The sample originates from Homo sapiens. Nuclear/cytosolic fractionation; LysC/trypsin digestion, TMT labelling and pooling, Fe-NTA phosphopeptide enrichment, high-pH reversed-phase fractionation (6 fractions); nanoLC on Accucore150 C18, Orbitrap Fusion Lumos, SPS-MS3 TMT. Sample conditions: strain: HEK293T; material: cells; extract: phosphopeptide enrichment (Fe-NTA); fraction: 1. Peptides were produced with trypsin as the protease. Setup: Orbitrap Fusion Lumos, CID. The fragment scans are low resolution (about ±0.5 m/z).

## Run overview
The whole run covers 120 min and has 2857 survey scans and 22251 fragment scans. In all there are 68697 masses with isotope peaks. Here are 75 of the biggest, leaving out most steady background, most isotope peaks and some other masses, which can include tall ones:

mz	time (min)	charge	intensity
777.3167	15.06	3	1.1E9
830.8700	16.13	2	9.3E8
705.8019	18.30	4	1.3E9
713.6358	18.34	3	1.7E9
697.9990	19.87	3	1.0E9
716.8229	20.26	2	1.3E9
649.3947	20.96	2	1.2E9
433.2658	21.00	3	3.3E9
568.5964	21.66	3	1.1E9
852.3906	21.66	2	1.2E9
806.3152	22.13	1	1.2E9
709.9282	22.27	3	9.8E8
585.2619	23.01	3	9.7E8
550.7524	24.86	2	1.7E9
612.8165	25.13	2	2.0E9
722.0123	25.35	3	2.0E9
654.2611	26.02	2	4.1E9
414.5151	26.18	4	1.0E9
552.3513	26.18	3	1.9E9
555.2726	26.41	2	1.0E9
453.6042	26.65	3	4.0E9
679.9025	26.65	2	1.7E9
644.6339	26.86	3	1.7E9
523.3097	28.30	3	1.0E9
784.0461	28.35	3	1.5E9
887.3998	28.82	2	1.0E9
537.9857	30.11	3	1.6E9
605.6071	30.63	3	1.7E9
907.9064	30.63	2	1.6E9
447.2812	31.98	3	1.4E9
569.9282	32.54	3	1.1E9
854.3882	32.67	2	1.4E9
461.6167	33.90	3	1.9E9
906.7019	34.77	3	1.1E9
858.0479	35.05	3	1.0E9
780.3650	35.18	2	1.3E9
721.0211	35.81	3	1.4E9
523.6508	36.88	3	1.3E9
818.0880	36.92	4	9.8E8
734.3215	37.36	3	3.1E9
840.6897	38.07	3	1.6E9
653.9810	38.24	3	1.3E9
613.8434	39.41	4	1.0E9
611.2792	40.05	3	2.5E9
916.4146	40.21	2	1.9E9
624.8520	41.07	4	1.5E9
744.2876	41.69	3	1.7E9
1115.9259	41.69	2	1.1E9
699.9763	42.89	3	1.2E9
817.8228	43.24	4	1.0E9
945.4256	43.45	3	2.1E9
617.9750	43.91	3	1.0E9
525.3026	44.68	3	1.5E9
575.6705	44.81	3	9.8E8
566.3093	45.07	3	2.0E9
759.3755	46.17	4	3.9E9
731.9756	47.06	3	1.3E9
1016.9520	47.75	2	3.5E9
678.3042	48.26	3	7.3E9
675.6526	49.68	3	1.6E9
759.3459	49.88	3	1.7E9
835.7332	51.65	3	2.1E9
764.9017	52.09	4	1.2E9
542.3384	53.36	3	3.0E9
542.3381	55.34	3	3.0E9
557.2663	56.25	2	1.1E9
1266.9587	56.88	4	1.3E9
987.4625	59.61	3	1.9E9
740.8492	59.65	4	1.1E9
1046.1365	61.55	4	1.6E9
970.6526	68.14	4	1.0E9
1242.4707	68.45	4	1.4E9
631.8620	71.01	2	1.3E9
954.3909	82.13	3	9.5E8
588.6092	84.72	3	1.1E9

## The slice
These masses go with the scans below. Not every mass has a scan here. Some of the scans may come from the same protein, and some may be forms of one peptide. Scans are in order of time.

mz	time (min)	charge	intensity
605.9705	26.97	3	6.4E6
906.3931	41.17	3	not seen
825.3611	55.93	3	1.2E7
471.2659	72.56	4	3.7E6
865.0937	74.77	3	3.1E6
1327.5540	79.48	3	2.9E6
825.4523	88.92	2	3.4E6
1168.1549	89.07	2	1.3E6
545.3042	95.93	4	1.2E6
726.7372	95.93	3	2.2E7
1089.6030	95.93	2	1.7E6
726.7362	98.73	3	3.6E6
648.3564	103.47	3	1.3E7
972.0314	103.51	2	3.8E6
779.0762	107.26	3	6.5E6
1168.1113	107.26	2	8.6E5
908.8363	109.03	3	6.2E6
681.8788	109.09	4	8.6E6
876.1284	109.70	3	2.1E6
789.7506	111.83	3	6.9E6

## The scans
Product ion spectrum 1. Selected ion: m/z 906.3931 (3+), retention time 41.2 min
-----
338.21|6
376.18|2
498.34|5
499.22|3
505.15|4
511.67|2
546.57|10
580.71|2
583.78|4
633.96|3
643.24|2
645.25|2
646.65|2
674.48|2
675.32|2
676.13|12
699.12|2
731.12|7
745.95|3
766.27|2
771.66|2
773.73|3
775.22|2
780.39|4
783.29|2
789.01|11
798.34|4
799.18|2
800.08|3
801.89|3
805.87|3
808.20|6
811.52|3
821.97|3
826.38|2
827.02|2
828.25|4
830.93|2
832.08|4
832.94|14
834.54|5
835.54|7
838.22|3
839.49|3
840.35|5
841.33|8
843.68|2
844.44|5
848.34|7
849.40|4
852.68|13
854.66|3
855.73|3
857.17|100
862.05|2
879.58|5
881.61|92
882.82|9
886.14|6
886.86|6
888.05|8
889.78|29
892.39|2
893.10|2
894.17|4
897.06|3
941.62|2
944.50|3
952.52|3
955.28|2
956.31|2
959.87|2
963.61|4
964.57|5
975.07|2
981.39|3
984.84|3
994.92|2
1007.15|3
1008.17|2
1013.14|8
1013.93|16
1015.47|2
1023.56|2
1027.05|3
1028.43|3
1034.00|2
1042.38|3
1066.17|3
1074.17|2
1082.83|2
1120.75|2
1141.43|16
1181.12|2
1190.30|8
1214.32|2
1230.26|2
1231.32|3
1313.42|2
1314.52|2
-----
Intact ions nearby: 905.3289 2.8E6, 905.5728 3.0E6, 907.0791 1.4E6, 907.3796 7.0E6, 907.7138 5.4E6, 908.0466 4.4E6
Assignment: no peptide assigned

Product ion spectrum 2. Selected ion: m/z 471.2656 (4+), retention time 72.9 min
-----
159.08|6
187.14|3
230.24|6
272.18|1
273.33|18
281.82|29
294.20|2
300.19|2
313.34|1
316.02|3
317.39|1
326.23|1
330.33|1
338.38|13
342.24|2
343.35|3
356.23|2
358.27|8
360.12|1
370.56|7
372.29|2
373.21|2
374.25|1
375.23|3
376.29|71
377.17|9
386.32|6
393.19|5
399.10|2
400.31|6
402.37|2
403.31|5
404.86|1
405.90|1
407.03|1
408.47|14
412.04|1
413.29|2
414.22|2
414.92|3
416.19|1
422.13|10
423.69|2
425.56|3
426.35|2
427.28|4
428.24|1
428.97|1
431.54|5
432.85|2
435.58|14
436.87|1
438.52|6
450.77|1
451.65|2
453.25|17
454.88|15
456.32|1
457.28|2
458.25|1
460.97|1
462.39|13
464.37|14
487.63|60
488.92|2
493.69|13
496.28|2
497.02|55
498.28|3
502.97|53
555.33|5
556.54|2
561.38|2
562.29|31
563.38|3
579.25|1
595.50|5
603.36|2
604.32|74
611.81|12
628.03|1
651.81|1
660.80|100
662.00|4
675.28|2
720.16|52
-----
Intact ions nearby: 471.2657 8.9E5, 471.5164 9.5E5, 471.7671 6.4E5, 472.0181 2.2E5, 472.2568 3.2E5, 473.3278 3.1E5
Assignment: [TMT6plex]-M[Oxidation]SS[Phospho]PRLIPLWK[TMT6plex]
Match confidence: likely, 80%
Alternatives: [TMT6plex]-M[Oxidation]S[Phospho]SPRLIPLWK[TMT6plex] - unlikely, 15%
Peak assignments, taking the likeliest candidate: 376.29 y1, 562.29 y2, 281.82 y2++, 338.38 y3++, 502.97 y10+++, 464.37 b2, 604.32 b8++, 660.80 b9++, 358.27 y1-H2O, 555.33 b8-H3PO4++, 611.81 b9-H3PO4++, 159.08 W immonium, 563.38 y2 iso1

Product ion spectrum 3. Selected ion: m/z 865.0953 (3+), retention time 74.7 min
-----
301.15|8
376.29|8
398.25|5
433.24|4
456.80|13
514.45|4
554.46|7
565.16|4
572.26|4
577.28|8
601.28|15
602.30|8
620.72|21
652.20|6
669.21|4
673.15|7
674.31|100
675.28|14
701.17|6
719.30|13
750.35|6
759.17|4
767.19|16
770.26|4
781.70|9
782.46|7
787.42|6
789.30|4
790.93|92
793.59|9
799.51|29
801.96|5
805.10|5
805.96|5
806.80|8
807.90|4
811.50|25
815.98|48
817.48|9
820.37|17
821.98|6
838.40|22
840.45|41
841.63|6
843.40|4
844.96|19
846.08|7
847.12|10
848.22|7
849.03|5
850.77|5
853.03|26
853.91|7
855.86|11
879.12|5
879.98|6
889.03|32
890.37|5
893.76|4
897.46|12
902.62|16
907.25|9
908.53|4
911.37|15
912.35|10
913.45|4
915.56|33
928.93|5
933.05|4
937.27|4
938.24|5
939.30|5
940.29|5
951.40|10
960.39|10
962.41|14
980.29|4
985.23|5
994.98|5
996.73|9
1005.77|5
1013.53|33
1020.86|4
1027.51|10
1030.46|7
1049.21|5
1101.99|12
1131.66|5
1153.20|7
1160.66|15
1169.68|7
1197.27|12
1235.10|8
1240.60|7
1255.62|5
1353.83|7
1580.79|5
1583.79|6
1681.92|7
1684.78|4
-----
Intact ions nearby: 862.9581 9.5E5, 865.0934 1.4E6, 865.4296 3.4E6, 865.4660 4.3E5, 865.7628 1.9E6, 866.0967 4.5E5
Assignment: [TMT6plex]-S[Phospho]VSSFPVPQDNVDTHPGSGK[TMT6plex]
Match confidence: likely, 65%
Alternatives: [TMT6plex]-SVS[Phospho]SFPVPQDNVDTHPGSGK[TMT6plex] - unlikely, 25%; [TMT6plex]-SVSS[Phospho]FPVPQDNVDTHPGSGK[TMT6plex] - unlikely, 5%
Peak assignments, taking the likeliest candidate: 376.29 y1, 433.24 y2, 577.28 y4, 674.31 y5, 811.50 y6, 456.80 y7++, 1027.51 y8, 1240.60 y10, 620.72 y10++, 1580.79 y13, 790.93 y13++, 840.45 y14++, 889.03 y15++, 962.41 y16++, 817.48 b5, 1013.53 b7, 1353.83 b10, 1681.92 b13, 793.59 y6-H2O, 398.25 b2-H3PO4, 572.26 b4-H3PO4, 719.30 b5-H3PO4, 799.51 b5-H2O, 915.56 b7-H3PO4, 1255.62 b10-H3PO4, 1583.79 b13-H3PO4, 1684.78 b14-H3PO4, 911.37 b15-H3PO4++, 951.40 b15-H2O++, 960.39 b15++ or b16-H3PO4++, 675.28 y5 iso1

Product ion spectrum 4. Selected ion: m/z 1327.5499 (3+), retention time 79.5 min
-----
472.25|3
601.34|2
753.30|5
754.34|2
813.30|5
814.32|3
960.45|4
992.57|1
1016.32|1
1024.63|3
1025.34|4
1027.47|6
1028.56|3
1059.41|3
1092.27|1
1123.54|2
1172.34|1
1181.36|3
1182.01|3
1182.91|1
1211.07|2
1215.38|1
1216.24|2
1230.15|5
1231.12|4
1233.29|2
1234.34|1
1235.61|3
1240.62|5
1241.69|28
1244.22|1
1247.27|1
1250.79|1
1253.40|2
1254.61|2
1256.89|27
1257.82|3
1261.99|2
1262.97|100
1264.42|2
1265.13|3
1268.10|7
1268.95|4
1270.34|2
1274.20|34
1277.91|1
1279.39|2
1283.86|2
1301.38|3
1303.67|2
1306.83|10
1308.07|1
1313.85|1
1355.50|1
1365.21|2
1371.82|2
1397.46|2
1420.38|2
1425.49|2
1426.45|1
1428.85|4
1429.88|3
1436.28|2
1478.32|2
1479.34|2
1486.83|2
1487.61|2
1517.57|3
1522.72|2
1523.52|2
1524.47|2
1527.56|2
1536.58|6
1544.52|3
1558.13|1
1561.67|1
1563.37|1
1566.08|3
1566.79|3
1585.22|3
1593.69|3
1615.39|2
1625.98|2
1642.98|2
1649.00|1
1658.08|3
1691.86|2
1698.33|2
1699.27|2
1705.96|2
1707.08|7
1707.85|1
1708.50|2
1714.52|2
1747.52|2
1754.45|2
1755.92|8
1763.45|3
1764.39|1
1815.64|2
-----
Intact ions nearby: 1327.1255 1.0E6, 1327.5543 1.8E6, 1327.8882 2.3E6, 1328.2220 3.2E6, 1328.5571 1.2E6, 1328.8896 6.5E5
Assignment: [TMT6plex]-EIPEDVDM[Oxidation]EEEK[TMT6plex]ES[Phospho]EDS[Phospho]DEENDFTEK[TMT6plex]
Match confidence: probable, 90%
Alternatives: none in contention
Peak assignments: 753.30 y4, 1240.62 y8, 1522.72 y10, 472.25 b2, 813.30 b5, 1027.47 b7, 1024.63 b13++, 1230.15 b16++, 1181.36 b16-H3PO4++, 754.34 y4 iso1, 814.32 b5 iso1, 1028.56 b7 iso1

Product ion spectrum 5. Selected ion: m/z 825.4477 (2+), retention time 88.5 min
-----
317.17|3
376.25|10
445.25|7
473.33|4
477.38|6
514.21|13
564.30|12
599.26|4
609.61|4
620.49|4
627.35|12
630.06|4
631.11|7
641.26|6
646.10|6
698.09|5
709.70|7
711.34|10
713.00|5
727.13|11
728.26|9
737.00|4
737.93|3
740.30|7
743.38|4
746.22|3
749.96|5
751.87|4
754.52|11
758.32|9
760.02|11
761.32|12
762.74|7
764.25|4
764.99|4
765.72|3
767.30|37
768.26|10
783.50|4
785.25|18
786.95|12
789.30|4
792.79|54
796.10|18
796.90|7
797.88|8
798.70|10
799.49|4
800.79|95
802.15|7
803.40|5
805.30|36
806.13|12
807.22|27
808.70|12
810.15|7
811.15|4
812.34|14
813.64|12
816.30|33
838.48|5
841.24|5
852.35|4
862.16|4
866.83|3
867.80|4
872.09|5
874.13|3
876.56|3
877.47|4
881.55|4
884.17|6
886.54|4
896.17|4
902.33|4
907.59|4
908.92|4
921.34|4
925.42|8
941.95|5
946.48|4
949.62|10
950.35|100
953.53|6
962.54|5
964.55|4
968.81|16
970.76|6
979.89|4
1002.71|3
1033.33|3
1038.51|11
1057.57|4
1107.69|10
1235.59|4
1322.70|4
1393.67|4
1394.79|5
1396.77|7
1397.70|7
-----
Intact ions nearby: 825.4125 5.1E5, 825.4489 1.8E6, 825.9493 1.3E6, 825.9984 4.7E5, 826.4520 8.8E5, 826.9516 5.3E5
Assignment: [TMT6plex]-SQS[Phospho]LLTFSTK[TMT6plex]
Match confidence: probable, 90%
Alternatives: none in contention
Peak assignments: 376.25 y1, 477.38 y2, 564.30 y3, 711.34 y4, 812.34 y5, 925.42 y6, 1038.51 y7, 317.17 b1, 445.25 b2, 838.48 b5, 1107.69 y8-H3PO4, 1235.59 y9-H3PO4, 514.21 b3-H3PO4, 627.35 b4-H3PO4, 740.30 b5-H3PO4, 921.34 b6-H2O, 816.30 precursor-H2O++

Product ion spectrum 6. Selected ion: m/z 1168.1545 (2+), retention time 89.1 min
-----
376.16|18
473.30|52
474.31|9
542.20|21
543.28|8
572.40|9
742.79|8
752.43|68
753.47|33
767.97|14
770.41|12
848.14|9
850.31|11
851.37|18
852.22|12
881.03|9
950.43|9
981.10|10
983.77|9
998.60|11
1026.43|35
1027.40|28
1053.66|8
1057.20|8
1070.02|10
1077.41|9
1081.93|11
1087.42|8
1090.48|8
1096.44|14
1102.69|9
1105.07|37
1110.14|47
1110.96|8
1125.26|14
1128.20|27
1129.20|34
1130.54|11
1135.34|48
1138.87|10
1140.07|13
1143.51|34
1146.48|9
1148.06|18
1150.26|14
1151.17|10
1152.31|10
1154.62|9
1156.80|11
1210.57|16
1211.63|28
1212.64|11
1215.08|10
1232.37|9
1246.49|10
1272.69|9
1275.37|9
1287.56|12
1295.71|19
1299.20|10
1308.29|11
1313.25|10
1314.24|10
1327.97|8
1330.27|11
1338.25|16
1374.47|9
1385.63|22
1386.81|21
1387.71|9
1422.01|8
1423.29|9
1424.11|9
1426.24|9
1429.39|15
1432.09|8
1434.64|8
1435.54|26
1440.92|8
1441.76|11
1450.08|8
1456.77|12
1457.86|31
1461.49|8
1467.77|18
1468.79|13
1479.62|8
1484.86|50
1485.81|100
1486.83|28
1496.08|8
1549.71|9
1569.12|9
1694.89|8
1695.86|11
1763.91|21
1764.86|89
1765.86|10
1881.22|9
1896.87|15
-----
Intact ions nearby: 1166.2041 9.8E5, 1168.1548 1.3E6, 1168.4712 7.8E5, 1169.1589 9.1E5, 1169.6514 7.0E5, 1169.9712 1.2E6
Assignment: [TMT6plex]-RSPQQTVPYVVPLS[Phospho]PK[TMT6plex] with an M+1 precursor
Match confidence: confident, 98%
Alternatives: none in contention
Peak assignments: 376.16 y1, 850.31 y5, 1211.63 y8, 1764.86 y13, 1026.43 b7, 1385.63 b10, 1484.86 b11, 1694.89 b13, 752.43 y5-H3PO4, 1210.57 y9-H3PO4, 1467.77 b11-NH3, 998.60 a7, 473.30 y2 or b2, 542.20 a3 or y3-H3PO4, 1763.91 y14-H3PO4 or b14-H3PO4, 1027.40 b7 iso1, 1212.64 y8 iso1, 1386.81 b10 iso1, 1468.79 b11-NH3 iso1, 1695.86 b13 iso1, 1765.86 y13 iso1

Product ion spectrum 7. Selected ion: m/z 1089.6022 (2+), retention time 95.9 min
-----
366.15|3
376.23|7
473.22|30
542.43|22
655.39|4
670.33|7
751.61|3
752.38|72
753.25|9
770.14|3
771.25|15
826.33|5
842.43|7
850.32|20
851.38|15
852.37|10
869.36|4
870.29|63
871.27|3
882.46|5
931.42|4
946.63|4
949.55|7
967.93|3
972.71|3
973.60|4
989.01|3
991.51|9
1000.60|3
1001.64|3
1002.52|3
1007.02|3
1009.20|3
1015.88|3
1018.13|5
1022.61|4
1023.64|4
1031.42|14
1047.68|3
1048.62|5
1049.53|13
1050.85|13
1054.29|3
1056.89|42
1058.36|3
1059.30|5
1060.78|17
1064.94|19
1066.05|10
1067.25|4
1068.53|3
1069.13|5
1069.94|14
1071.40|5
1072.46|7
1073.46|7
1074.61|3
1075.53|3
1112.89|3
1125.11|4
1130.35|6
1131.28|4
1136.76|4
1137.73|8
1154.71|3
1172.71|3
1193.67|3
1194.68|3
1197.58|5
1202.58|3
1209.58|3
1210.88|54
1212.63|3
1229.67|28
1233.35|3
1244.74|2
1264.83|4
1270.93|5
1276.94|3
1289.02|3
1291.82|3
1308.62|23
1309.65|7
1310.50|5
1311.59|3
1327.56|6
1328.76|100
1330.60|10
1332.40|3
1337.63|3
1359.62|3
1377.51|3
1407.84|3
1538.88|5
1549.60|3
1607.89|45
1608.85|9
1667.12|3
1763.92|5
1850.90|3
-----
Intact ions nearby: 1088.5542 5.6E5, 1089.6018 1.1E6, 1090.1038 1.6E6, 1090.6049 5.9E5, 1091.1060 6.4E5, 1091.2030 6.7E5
Assignment: [TMT6plex]-SPQQTVPYVVPLS[Phospho]PK[TMT6plex]
Match confidence: confident, 99%
Alternatives: none in contention
Peak assignments: 376.23 y1, 473.22 y2, 850.32 y5, 1048.62 y7, 1308.62 y9, 670.33 b4, 771.25 b5, 870.29 b6, 1229.67 b9, 1328.76 b10, 752.38 y5-H3PO4, 1031.42 y7-NH3, 1193.67 y8-H2O, 1210.88 y9-H3PO4, 1763.92 y14-H3PO4, 1212.63 b9-NH3, 1607.89 b13-H3PO4, 842.43 a6, 542.43 b3 or y3-H3PO4, 871.27 b6 iso1, 1608.85 b13-H3PO4 iso1

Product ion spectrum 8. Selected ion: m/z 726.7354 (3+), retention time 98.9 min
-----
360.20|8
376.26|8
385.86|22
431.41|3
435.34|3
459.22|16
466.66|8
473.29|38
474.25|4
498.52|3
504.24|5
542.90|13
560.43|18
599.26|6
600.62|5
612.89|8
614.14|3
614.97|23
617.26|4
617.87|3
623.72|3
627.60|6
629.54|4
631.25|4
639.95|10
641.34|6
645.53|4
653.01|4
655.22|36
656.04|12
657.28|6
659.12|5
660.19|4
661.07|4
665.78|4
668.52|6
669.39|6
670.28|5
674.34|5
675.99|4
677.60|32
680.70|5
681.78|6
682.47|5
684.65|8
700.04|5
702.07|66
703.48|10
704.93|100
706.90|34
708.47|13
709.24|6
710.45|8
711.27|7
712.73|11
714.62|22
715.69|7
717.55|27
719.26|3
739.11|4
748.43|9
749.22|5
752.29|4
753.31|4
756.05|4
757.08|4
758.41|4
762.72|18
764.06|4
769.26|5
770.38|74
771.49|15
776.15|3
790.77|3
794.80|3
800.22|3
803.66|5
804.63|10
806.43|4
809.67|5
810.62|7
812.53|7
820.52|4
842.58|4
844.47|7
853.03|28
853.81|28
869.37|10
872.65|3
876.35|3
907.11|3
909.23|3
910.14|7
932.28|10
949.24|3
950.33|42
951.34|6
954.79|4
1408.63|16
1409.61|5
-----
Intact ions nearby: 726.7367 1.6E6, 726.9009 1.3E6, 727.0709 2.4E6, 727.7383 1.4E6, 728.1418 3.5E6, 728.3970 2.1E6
Assignment: [TMT6plex]-SPQQT[Phospho]VPYVVPLSPK[TMT6plex]
Match confidence: probable, 85%
Alternatives: [TMT6plex]-S[Phospho]PQQTVPYVVPLSPK[TMT6plex] - unlikely, 15%
Peak assignments, taking the likeliest candidate: 376.26 y1, 473.29 y2, 560.43 y3, 770.38 y5, 385.86 y5++, 869.37 y6, 614.97 y9++, 950.33 b6, 655.22 b9++, 1408.63 b10, 704.93 b10++, 853.81 b13++, 932.28 b6-H2O, 804.63 b13-H3PO4++, 853.03 b14-H3PO4++, 474.25 y2 iso1, 771.49 y5 iso1, 951.34 b6 iso1, 1409.61 b10 iso1

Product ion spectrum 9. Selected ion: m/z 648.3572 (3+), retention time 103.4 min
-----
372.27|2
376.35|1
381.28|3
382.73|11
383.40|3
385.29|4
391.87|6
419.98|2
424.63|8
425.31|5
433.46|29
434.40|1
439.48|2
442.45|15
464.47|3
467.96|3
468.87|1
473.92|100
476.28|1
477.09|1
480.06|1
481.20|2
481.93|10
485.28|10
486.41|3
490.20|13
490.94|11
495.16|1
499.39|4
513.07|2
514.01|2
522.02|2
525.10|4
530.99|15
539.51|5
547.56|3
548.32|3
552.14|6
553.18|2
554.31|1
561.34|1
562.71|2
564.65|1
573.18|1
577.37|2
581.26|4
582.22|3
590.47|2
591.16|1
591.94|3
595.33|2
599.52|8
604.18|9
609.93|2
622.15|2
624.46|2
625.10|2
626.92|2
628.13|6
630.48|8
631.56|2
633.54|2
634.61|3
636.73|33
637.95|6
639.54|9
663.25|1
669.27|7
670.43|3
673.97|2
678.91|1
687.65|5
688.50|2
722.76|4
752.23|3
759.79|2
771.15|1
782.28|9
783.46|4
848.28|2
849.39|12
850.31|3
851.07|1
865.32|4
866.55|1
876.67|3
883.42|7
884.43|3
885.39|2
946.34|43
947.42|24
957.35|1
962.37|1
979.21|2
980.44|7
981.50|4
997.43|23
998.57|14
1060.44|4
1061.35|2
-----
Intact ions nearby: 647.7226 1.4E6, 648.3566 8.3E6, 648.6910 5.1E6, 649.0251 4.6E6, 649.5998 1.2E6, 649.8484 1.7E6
Assignment: [TMT6plex]-AALPSLTNPPSLS[Phospho]PIR
Match confidence: probable, 95%
Alternatives: none in contention
Peak assignments: 552.14 y4, 752.23 y6, 849.39 y7, 946.34 y8, 473.92 y8++, 1060.44 y9, 530.99 y9++, 581.26 y10++, 485.28 b3, 669.27 b5, 782.28 b6, 883.42 b7, 997.43 b8, 424.63 y8-H3PO4++, 481.93 y9-H3PO4++, 490.20 b8-H2O++, 486.41 b3 iso1, 553.18 y4 iso1, 670.43 b5 iso1, 783.46 b6 iso1, 850.31 y7 iso1, 884.43 b7 iso1, 947.42 y8 iso1, 998.57 b8 iso1, 1061.35 y9 iso1

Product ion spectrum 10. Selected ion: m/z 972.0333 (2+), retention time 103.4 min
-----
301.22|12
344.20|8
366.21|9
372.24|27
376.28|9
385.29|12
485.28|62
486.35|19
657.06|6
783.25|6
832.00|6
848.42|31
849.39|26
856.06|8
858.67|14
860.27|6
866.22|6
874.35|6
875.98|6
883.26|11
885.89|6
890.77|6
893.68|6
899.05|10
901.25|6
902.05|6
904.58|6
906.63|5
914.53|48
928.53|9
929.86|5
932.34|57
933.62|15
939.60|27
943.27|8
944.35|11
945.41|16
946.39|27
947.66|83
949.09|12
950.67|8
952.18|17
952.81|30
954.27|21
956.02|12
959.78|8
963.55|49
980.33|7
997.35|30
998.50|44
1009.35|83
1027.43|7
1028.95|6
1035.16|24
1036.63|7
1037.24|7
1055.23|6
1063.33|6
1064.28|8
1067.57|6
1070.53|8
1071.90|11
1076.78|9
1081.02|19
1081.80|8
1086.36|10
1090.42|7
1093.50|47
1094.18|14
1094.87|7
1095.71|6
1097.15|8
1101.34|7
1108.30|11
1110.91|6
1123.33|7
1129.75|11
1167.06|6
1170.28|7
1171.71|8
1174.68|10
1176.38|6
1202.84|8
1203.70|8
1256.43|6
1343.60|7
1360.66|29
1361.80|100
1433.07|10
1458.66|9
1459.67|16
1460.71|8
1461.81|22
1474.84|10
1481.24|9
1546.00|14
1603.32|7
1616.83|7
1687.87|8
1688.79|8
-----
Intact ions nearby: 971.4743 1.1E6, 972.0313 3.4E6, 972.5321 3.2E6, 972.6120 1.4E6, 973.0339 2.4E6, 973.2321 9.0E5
The same neutral mass as scan 9, at another charge and at about the same time. Shared peaks include scan 9's b3, y7 and y8.
Assignment: [TMT6plex]-AALPSLTNPPSLS[Phospho]PIR
Match confidence: probable, 85%
Alternatives: [TMT6plex]-AALPSLTNPPS[Phospho]LSPIR - unlikely, 10%
Peak assignments, taking the likeliest candidate: 385.29 y3, 849.39 y7, 946.39 y8, 1361.80 y12, 1458.66 y13, 301.22 b1, 372.24 b2, 485.28 b3, 848.42 y8-H3PO4, 928.53 y8-H2O, 1343.60 y12-H2O, 1360.66 y13-H3PO4, 1174.68 b10-NH3, 344.20 a2, 486.35 b3 iso1

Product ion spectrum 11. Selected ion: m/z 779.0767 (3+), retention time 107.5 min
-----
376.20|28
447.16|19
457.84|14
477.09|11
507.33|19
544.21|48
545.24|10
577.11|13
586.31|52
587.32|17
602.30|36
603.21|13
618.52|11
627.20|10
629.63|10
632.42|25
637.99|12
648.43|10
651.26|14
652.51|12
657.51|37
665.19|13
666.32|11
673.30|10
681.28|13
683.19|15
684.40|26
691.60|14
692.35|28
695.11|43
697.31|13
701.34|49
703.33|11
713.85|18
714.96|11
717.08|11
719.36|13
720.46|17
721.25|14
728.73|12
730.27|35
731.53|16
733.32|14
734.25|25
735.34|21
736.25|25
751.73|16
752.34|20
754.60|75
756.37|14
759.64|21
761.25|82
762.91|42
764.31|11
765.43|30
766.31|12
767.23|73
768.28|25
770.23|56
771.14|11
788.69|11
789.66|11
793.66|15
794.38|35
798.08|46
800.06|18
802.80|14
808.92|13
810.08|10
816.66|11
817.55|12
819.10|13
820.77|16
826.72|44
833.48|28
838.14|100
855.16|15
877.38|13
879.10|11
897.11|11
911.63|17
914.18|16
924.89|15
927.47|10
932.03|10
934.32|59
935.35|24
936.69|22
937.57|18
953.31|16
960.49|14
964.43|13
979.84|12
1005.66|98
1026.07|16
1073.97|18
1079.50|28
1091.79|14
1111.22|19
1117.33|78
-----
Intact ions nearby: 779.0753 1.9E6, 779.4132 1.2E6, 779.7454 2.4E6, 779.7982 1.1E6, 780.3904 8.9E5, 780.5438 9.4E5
Assignment: [TMT6plex]-SANAFLTPSYTWT[Phospho]PLK[TMT6plex]
Match confidence: probable, 95%
Alternatives: none in contention
Peak assignments: 376.20 y1, 586.31 y3, 767.23 y4, 953.31 y5, 701.34 y9++, 833.48 b6, 934.32 b7, 587.32 y3 iso1, 768.28 y4 iso1, 935.35 b7 iso1

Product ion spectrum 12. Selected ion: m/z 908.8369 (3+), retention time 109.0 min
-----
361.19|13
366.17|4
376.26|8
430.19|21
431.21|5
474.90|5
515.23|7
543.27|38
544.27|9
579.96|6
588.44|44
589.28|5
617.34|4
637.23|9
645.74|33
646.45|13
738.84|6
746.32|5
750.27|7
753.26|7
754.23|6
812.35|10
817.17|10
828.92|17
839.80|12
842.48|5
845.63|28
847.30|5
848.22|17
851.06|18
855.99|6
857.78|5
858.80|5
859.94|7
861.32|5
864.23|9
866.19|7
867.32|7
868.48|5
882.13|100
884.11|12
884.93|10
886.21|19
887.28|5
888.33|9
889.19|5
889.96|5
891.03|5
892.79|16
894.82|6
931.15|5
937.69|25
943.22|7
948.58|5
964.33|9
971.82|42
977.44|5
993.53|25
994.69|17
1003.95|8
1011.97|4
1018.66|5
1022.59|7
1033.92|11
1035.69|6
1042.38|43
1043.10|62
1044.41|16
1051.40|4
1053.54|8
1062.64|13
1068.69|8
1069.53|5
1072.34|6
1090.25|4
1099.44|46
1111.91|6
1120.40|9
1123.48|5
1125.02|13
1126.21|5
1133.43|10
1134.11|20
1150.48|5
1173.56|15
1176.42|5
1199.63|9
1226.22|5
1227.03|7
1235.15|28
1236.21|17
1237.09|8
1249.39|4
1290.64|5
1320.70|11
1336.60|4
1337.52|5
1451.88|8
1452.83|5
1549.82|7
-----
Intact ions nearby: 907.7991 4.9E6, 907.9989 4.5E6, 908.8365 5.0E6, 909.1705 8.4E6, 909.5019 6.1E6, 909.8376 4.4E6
Assignment: [TMT6plex]-MS[Phospho]LPLLAGGVADDINTNK[TMT6plex]K[TMT6plex]
Match confidence: confident, 99%
Alternatives: none in contention
Peak assignments: 376.26 y1, 948.58 y4, 1062.64 y5, 588.44 y6++, 1290.64 y7, 645.74 y7++, 738.84 y9++, 817.17 y11++, 845.63 y12++, 1043.10 y16++, 1099.44 y17++, 361.19 b1, 964.33 b6, 1035.69 b7, 1549.82 b13, 430.19 b2-H3PO4, 543.27 b3-H3PO4, 1451.88 b13-H3PO4, 839.80 b15-H3PO4++, 937.69 y14++ or b7-H3PO4, 431.21 b2-H3PO4 iso1, 544.27 b3-H3PO4 iso1, 1452.83 b13-H3PO4 iso1

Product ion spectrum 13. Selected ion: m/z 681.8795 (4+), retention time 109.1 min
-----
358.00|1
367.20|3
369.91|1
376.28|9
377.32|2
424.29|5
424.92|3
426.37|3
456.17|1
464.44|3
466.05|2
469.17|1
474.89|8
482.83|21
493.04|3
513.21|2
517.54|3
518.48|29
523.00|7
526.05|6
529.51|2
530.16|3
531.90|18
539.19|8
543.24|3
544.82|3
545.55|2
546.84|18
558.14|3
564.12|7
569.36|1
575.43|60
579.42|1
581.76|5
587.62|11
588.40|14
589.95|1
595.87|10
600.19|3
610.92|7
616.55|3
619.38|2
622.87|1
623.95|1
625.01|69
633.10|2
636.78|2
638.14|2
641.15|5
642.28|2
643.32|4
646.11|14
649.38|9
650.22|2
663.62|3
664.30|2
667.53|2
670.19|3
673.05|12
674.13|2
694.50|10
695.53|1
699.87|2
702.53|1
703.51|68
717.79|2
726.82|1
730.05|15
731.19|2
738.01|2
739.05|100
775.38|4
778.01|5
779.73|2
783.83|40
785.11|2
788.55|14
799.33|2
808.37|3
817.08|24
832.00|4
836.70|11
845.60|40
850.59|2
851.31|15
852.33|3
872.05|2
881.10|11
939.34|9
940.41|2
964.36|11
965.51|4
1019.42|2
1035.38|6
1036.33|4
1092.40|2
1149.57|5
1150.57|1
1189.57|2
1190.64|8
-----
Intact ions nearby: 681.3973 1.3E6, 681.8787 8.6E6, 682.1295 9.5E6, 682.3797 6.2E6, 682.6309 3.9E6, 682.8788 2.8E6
The same neutral mass as scan 12, at another charge and at about the same time. Shared peaks include scan 12's b6, b7, y1, y6++, y7++, y9++, y11++ and y12++.
Assignment: [TMT6plex]-MS[Phospho]LPLLAGGVADDINTNK[TMT6plex]K[TMT6plex]
Match confidence: confident, 99%
Alternatives: none in contention
Peak assignments: 376.28 y1, 474.89 y4++, 531.90 y5++, 588.40 y6++, 646.11 y7++, 703.51 y8++, 739.05 y9++, 788.55 y10++, 817.08 y11++, 845.60 y12++, 881.10 y13++, 587.62 y13+++, 641.15 b3, 851.31 b5, 964.36 b6, 482.83 b6++, 1035.38 b7, 518.48 b7++, 1092.40 b8, 546.84 b8++, 1149.57 b9, 575.43 b9++, 625.01 b10++, 775.38 b13++, 832.00 b14++, 939.34 b16++, 730.05 y9-H2O++, 543.24 b3-H3PO4, 377.32 y1 iso1, 642.28 b3 iso1, 852.33 b5 iso1, 965.51 b6 iso1, 1036.33 b7 iso1

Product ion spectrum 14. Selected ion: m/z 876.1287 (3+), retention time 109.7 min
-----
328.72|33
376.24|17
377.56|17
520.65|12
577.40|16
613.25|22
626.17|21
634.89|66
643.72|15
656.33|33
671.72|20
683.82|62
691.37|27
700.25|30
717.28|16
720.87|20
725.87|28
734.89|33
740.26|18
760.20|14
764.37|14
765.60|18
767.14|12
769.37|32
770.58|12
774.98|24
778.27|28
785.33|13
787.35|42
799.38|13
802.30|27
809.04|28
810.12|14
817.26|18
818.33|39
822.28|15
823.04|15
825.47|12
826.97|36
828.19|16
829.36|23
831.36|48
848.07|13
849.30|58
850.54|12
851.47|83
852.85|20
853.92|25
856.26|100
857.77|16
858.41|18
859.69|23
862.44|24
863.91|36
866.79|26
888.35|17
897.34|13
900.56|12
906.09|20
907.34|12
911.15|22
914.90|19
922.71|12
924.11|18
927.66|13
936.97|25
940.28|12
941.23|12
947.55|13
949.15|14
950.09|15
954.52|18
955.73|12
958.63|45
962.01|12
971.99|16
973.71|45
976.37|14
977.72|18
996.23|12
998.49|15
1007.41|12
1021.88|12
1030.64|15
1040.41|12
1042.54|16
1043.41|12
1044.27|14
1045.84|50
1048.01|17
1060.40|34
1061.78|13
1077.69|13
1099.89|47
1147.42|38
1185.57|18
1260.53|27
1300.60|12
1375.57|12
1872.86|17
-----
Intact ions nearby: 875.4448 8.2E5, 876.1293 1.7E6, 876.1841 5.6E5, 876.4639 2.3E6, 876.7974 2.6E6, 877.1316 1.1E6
Assignment: [TMT6plex]-K[TMT6plex]S[Phospho]PVGMLDLSSWSSPEVLR
Match confidence: confident, 99%
Alternatives: none in contention
Peak assignments: 613.25 y5, 700.25 y6, 787.35 y7, 973.71 y8, 1060.40 y9, 1147.42 y10, 1260.53 y11, 1375.57 y12, 888.35 y16++, 1872.86 y17, 936.97 y17++, 851.47 b3, 626.17 b7++, 683.82 b8++, 740.26 b9++, 656.33 b2-H3PO4, 328.72 b2-H3PO4++, 1040.41 b6-H3PO4, 520.65 b6-H3PO4++, 577.40 b7-H3PO4++, 634.89 b8-H3PO4++, 691.37 b9-H3PO4++, 734.89 b10-H3PO4++, 774.98 b10-H2O++, 778.27 b11-H3PO4++, 914.90 b13-H3PO4++, 958.63 b14-H3PO4++, 998.49 b14-H2O++, 377.56 b2++ or b3-H3PO4++, 1007.41 b5 or b14++

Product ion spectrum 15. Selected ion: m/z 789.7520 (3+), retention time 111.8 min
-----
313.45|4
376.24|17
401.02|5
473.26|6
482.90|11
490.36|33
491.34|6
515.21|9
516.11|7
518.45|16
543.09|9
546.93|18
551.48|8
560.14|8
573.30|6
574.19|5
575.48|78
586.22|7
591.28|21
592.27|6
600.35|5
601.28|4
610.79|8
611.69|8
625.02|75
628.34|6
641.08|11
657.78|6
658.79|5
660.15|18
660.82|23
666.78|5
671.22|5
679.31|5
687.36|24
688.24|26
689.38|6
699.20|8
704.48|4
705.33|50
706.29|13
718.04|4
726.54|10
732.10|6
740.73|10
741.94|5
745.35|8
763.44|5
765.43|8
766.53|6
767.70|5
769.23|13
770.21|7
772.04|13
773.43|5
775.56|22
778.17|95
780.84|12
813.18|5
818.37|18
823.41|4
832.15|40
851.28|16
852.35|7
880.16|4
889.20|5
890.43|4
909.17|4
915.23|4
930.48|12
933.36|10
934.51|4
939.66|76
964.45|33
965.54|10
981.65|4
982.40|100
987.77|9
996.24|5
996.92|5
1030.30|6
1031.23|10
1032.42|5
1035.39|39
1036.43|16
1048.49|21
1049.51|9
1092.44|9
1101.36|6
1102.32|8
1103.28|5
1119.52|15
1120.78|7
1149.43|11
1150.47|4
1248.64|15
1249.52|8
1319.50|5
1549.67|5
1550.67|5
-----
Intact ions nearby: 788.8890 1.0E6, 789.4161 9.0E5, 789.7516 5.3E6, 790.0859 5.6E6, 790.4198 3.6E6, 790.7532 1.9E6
Against scan 12, this peptide measures about 357.25 Da lighter. The peaks in common include scan 12's b6, b7, b13 and y1. Moved by the same mass, divided by the ion's charge: that scan's y4 to 591.28 (y3 here), y5 to 705.33 (y4 here), y7 to 933.36 (y6 here), y9++ to 560.14 (y8++ here), y12++ to 666.78 (y11++ here).
Assignment: [TMT6plex]-MS[Phospho]LPLLAGGVADDINTNK[TMT6plex]
Match confidence: confident, 99%
Alternatives: none in contention
Peak assignments: 376.24 y1, 490.36 y2, 591.28 y3, 705.33 y4, 818.37 y5, 933.36 y6, 1048.49 y7, 1119.52 y8, 560.14 y8++, 666.78 y11++, 851.28 b5, 964.45 b6, 482.90 b6++, 1035.39 b7, 518.45 b7++, 1092.44 b8, 546.93 b8++, 1149.43 b9, 575.48 b9++, 1248.64 b10, 625.02 b10++, 660.82 b11++, 1549.67 b13, 775.56 b13++, 832.15 b14++, 939.66 b16++, 473.26 y2-NH3, 573.30 y3-H2O, 687.36 y4-H2O, 688.24 y4-NH3, 726.54 b13-H3PO4++, 930.48 b16-H2O++, 491.34 y2 iso1, 592.27 y3 iso1, 689.38 y4-NH3 iso1, 706.29 y4 iso1, 852.35 b5 iso1, 934.51 y6 iso1, 965.54 b6 iso1, 1036.43 b7 iso1, 1049.51 y7 iso1, 1150.47 b9 iso1, 1249.52 b10 iso1, 1550.67 b13 iso1

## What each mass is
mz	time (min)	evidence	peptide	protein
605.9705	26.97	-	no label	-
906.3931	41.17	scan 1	no label	-
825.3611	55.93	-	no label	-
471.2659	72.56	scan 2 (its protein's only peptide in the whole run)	[TMT6plex]-M[Oxidation]SS[Phospho]PRLIPLWK[TMT6plex] (site uncertain)	WDR87 (rests on one peptide)
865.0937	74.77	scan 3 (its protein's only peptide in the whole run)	[TMT6plex]-S[Phospho]VSSFPVPQDNVDTHPGSGK[TMT6plex] (site uncertain)	ATG16L1 (rests on one peptide)
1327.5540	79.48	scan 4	[TMT6plex]-EIPEDVDM[Oxidation]EEEK[TMT6plex]ES[Phospho]EDS[Phospho]DEENDFTEK[TMT6plex]	WDR75
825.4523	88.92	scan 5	[TMT6plex]-SQS[Phospho]LLTFSTK[TMT6plex]	WDR75
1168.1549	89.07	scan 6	[TMT6plex]-RSPQQTVPYVVPLS[Phospho]PK[TMT6plex] with an M+1 precursor	SCML2
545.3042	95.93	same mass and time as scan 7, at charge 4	[TMT6plex]-SPQQTVPYVVPLS[Phospho]PK[TMT6plex]	SCML2
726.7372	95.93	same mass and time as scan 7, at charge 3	[TMT6plex]-SPQQTVPYVVPLS[Phospho]PK[TMT6plex]	SCML2
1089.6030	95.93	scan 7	[TMT6plex]-SPQQTVPYVVPLS[Phospho]PK[TMT6plex]	SCML2
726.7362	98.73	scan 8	[TMT6plex]-SPQQT[Phospho]VPYVVPLSPK[TMT6plex] (site uncertain)	SCML2
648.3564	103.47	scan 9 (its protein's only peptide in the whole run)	[TMT6plex]-AALPSLTNPPSLS[Phospho]PIR	HTT (rests on one peptide)
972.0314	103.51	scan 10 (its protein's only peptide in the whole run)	[TMT6plex]-AALPSLTNPPSLS[Phospho]PIR (site uncertain)	HTT (rests on one peptide)
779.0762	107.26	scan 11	[TMT6plex]-SANAFLTPSYTWT[Phospho]PLK[TMT6plex]	DLGAP5
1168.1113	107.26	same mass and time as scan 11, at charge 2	[TMT6plex]-SANAFLTPSYTWT[Phospho]PLK[TMT6plex]	DLGAP5
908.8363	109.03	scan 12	[TMT6plex]-MS[Phospho]LPLLAGGVADDINTNK[TMT6plex]K[TMT6plex]	DLGAP5
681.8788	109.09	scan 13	[TMT6plex]-MS[Phospho]LPLLAGGVADDINTNK[TMT6plex]K[TMT6plex]	DLGAP5
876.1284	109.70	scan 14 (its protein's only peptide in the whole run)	[TMT6plex]-K[TMT6plex]S[Phospho]PVGMLDLSSWSSPEVLR	PCNT (rests on one peptide)
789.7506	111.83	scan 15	[TMT6plex]-MS[Phospho]LPLLAGGVADDINTNK[TMT6plex]	DLGAP5

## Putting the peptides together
- Scans 4 and 5: 2 peptides of WD repeat-containing protein 75 (WDR75, Q8IWA0). These scans cover residues 662-671 and 766-791 of its 830 residues.
- Scans 6, 7 and 8: 2 peptides of Sex comb on midleg-like protein 2 (SCML2, Q9UQR0). These scans cover residues 498-513 of its 700 residues.
- Scans 11, 12, 13 and 15: 3 peptides of Disks large-associated protein 5 (DLGAP5, Q15398). These scans cover residues 332-347 and 724-742 of its 846 residues.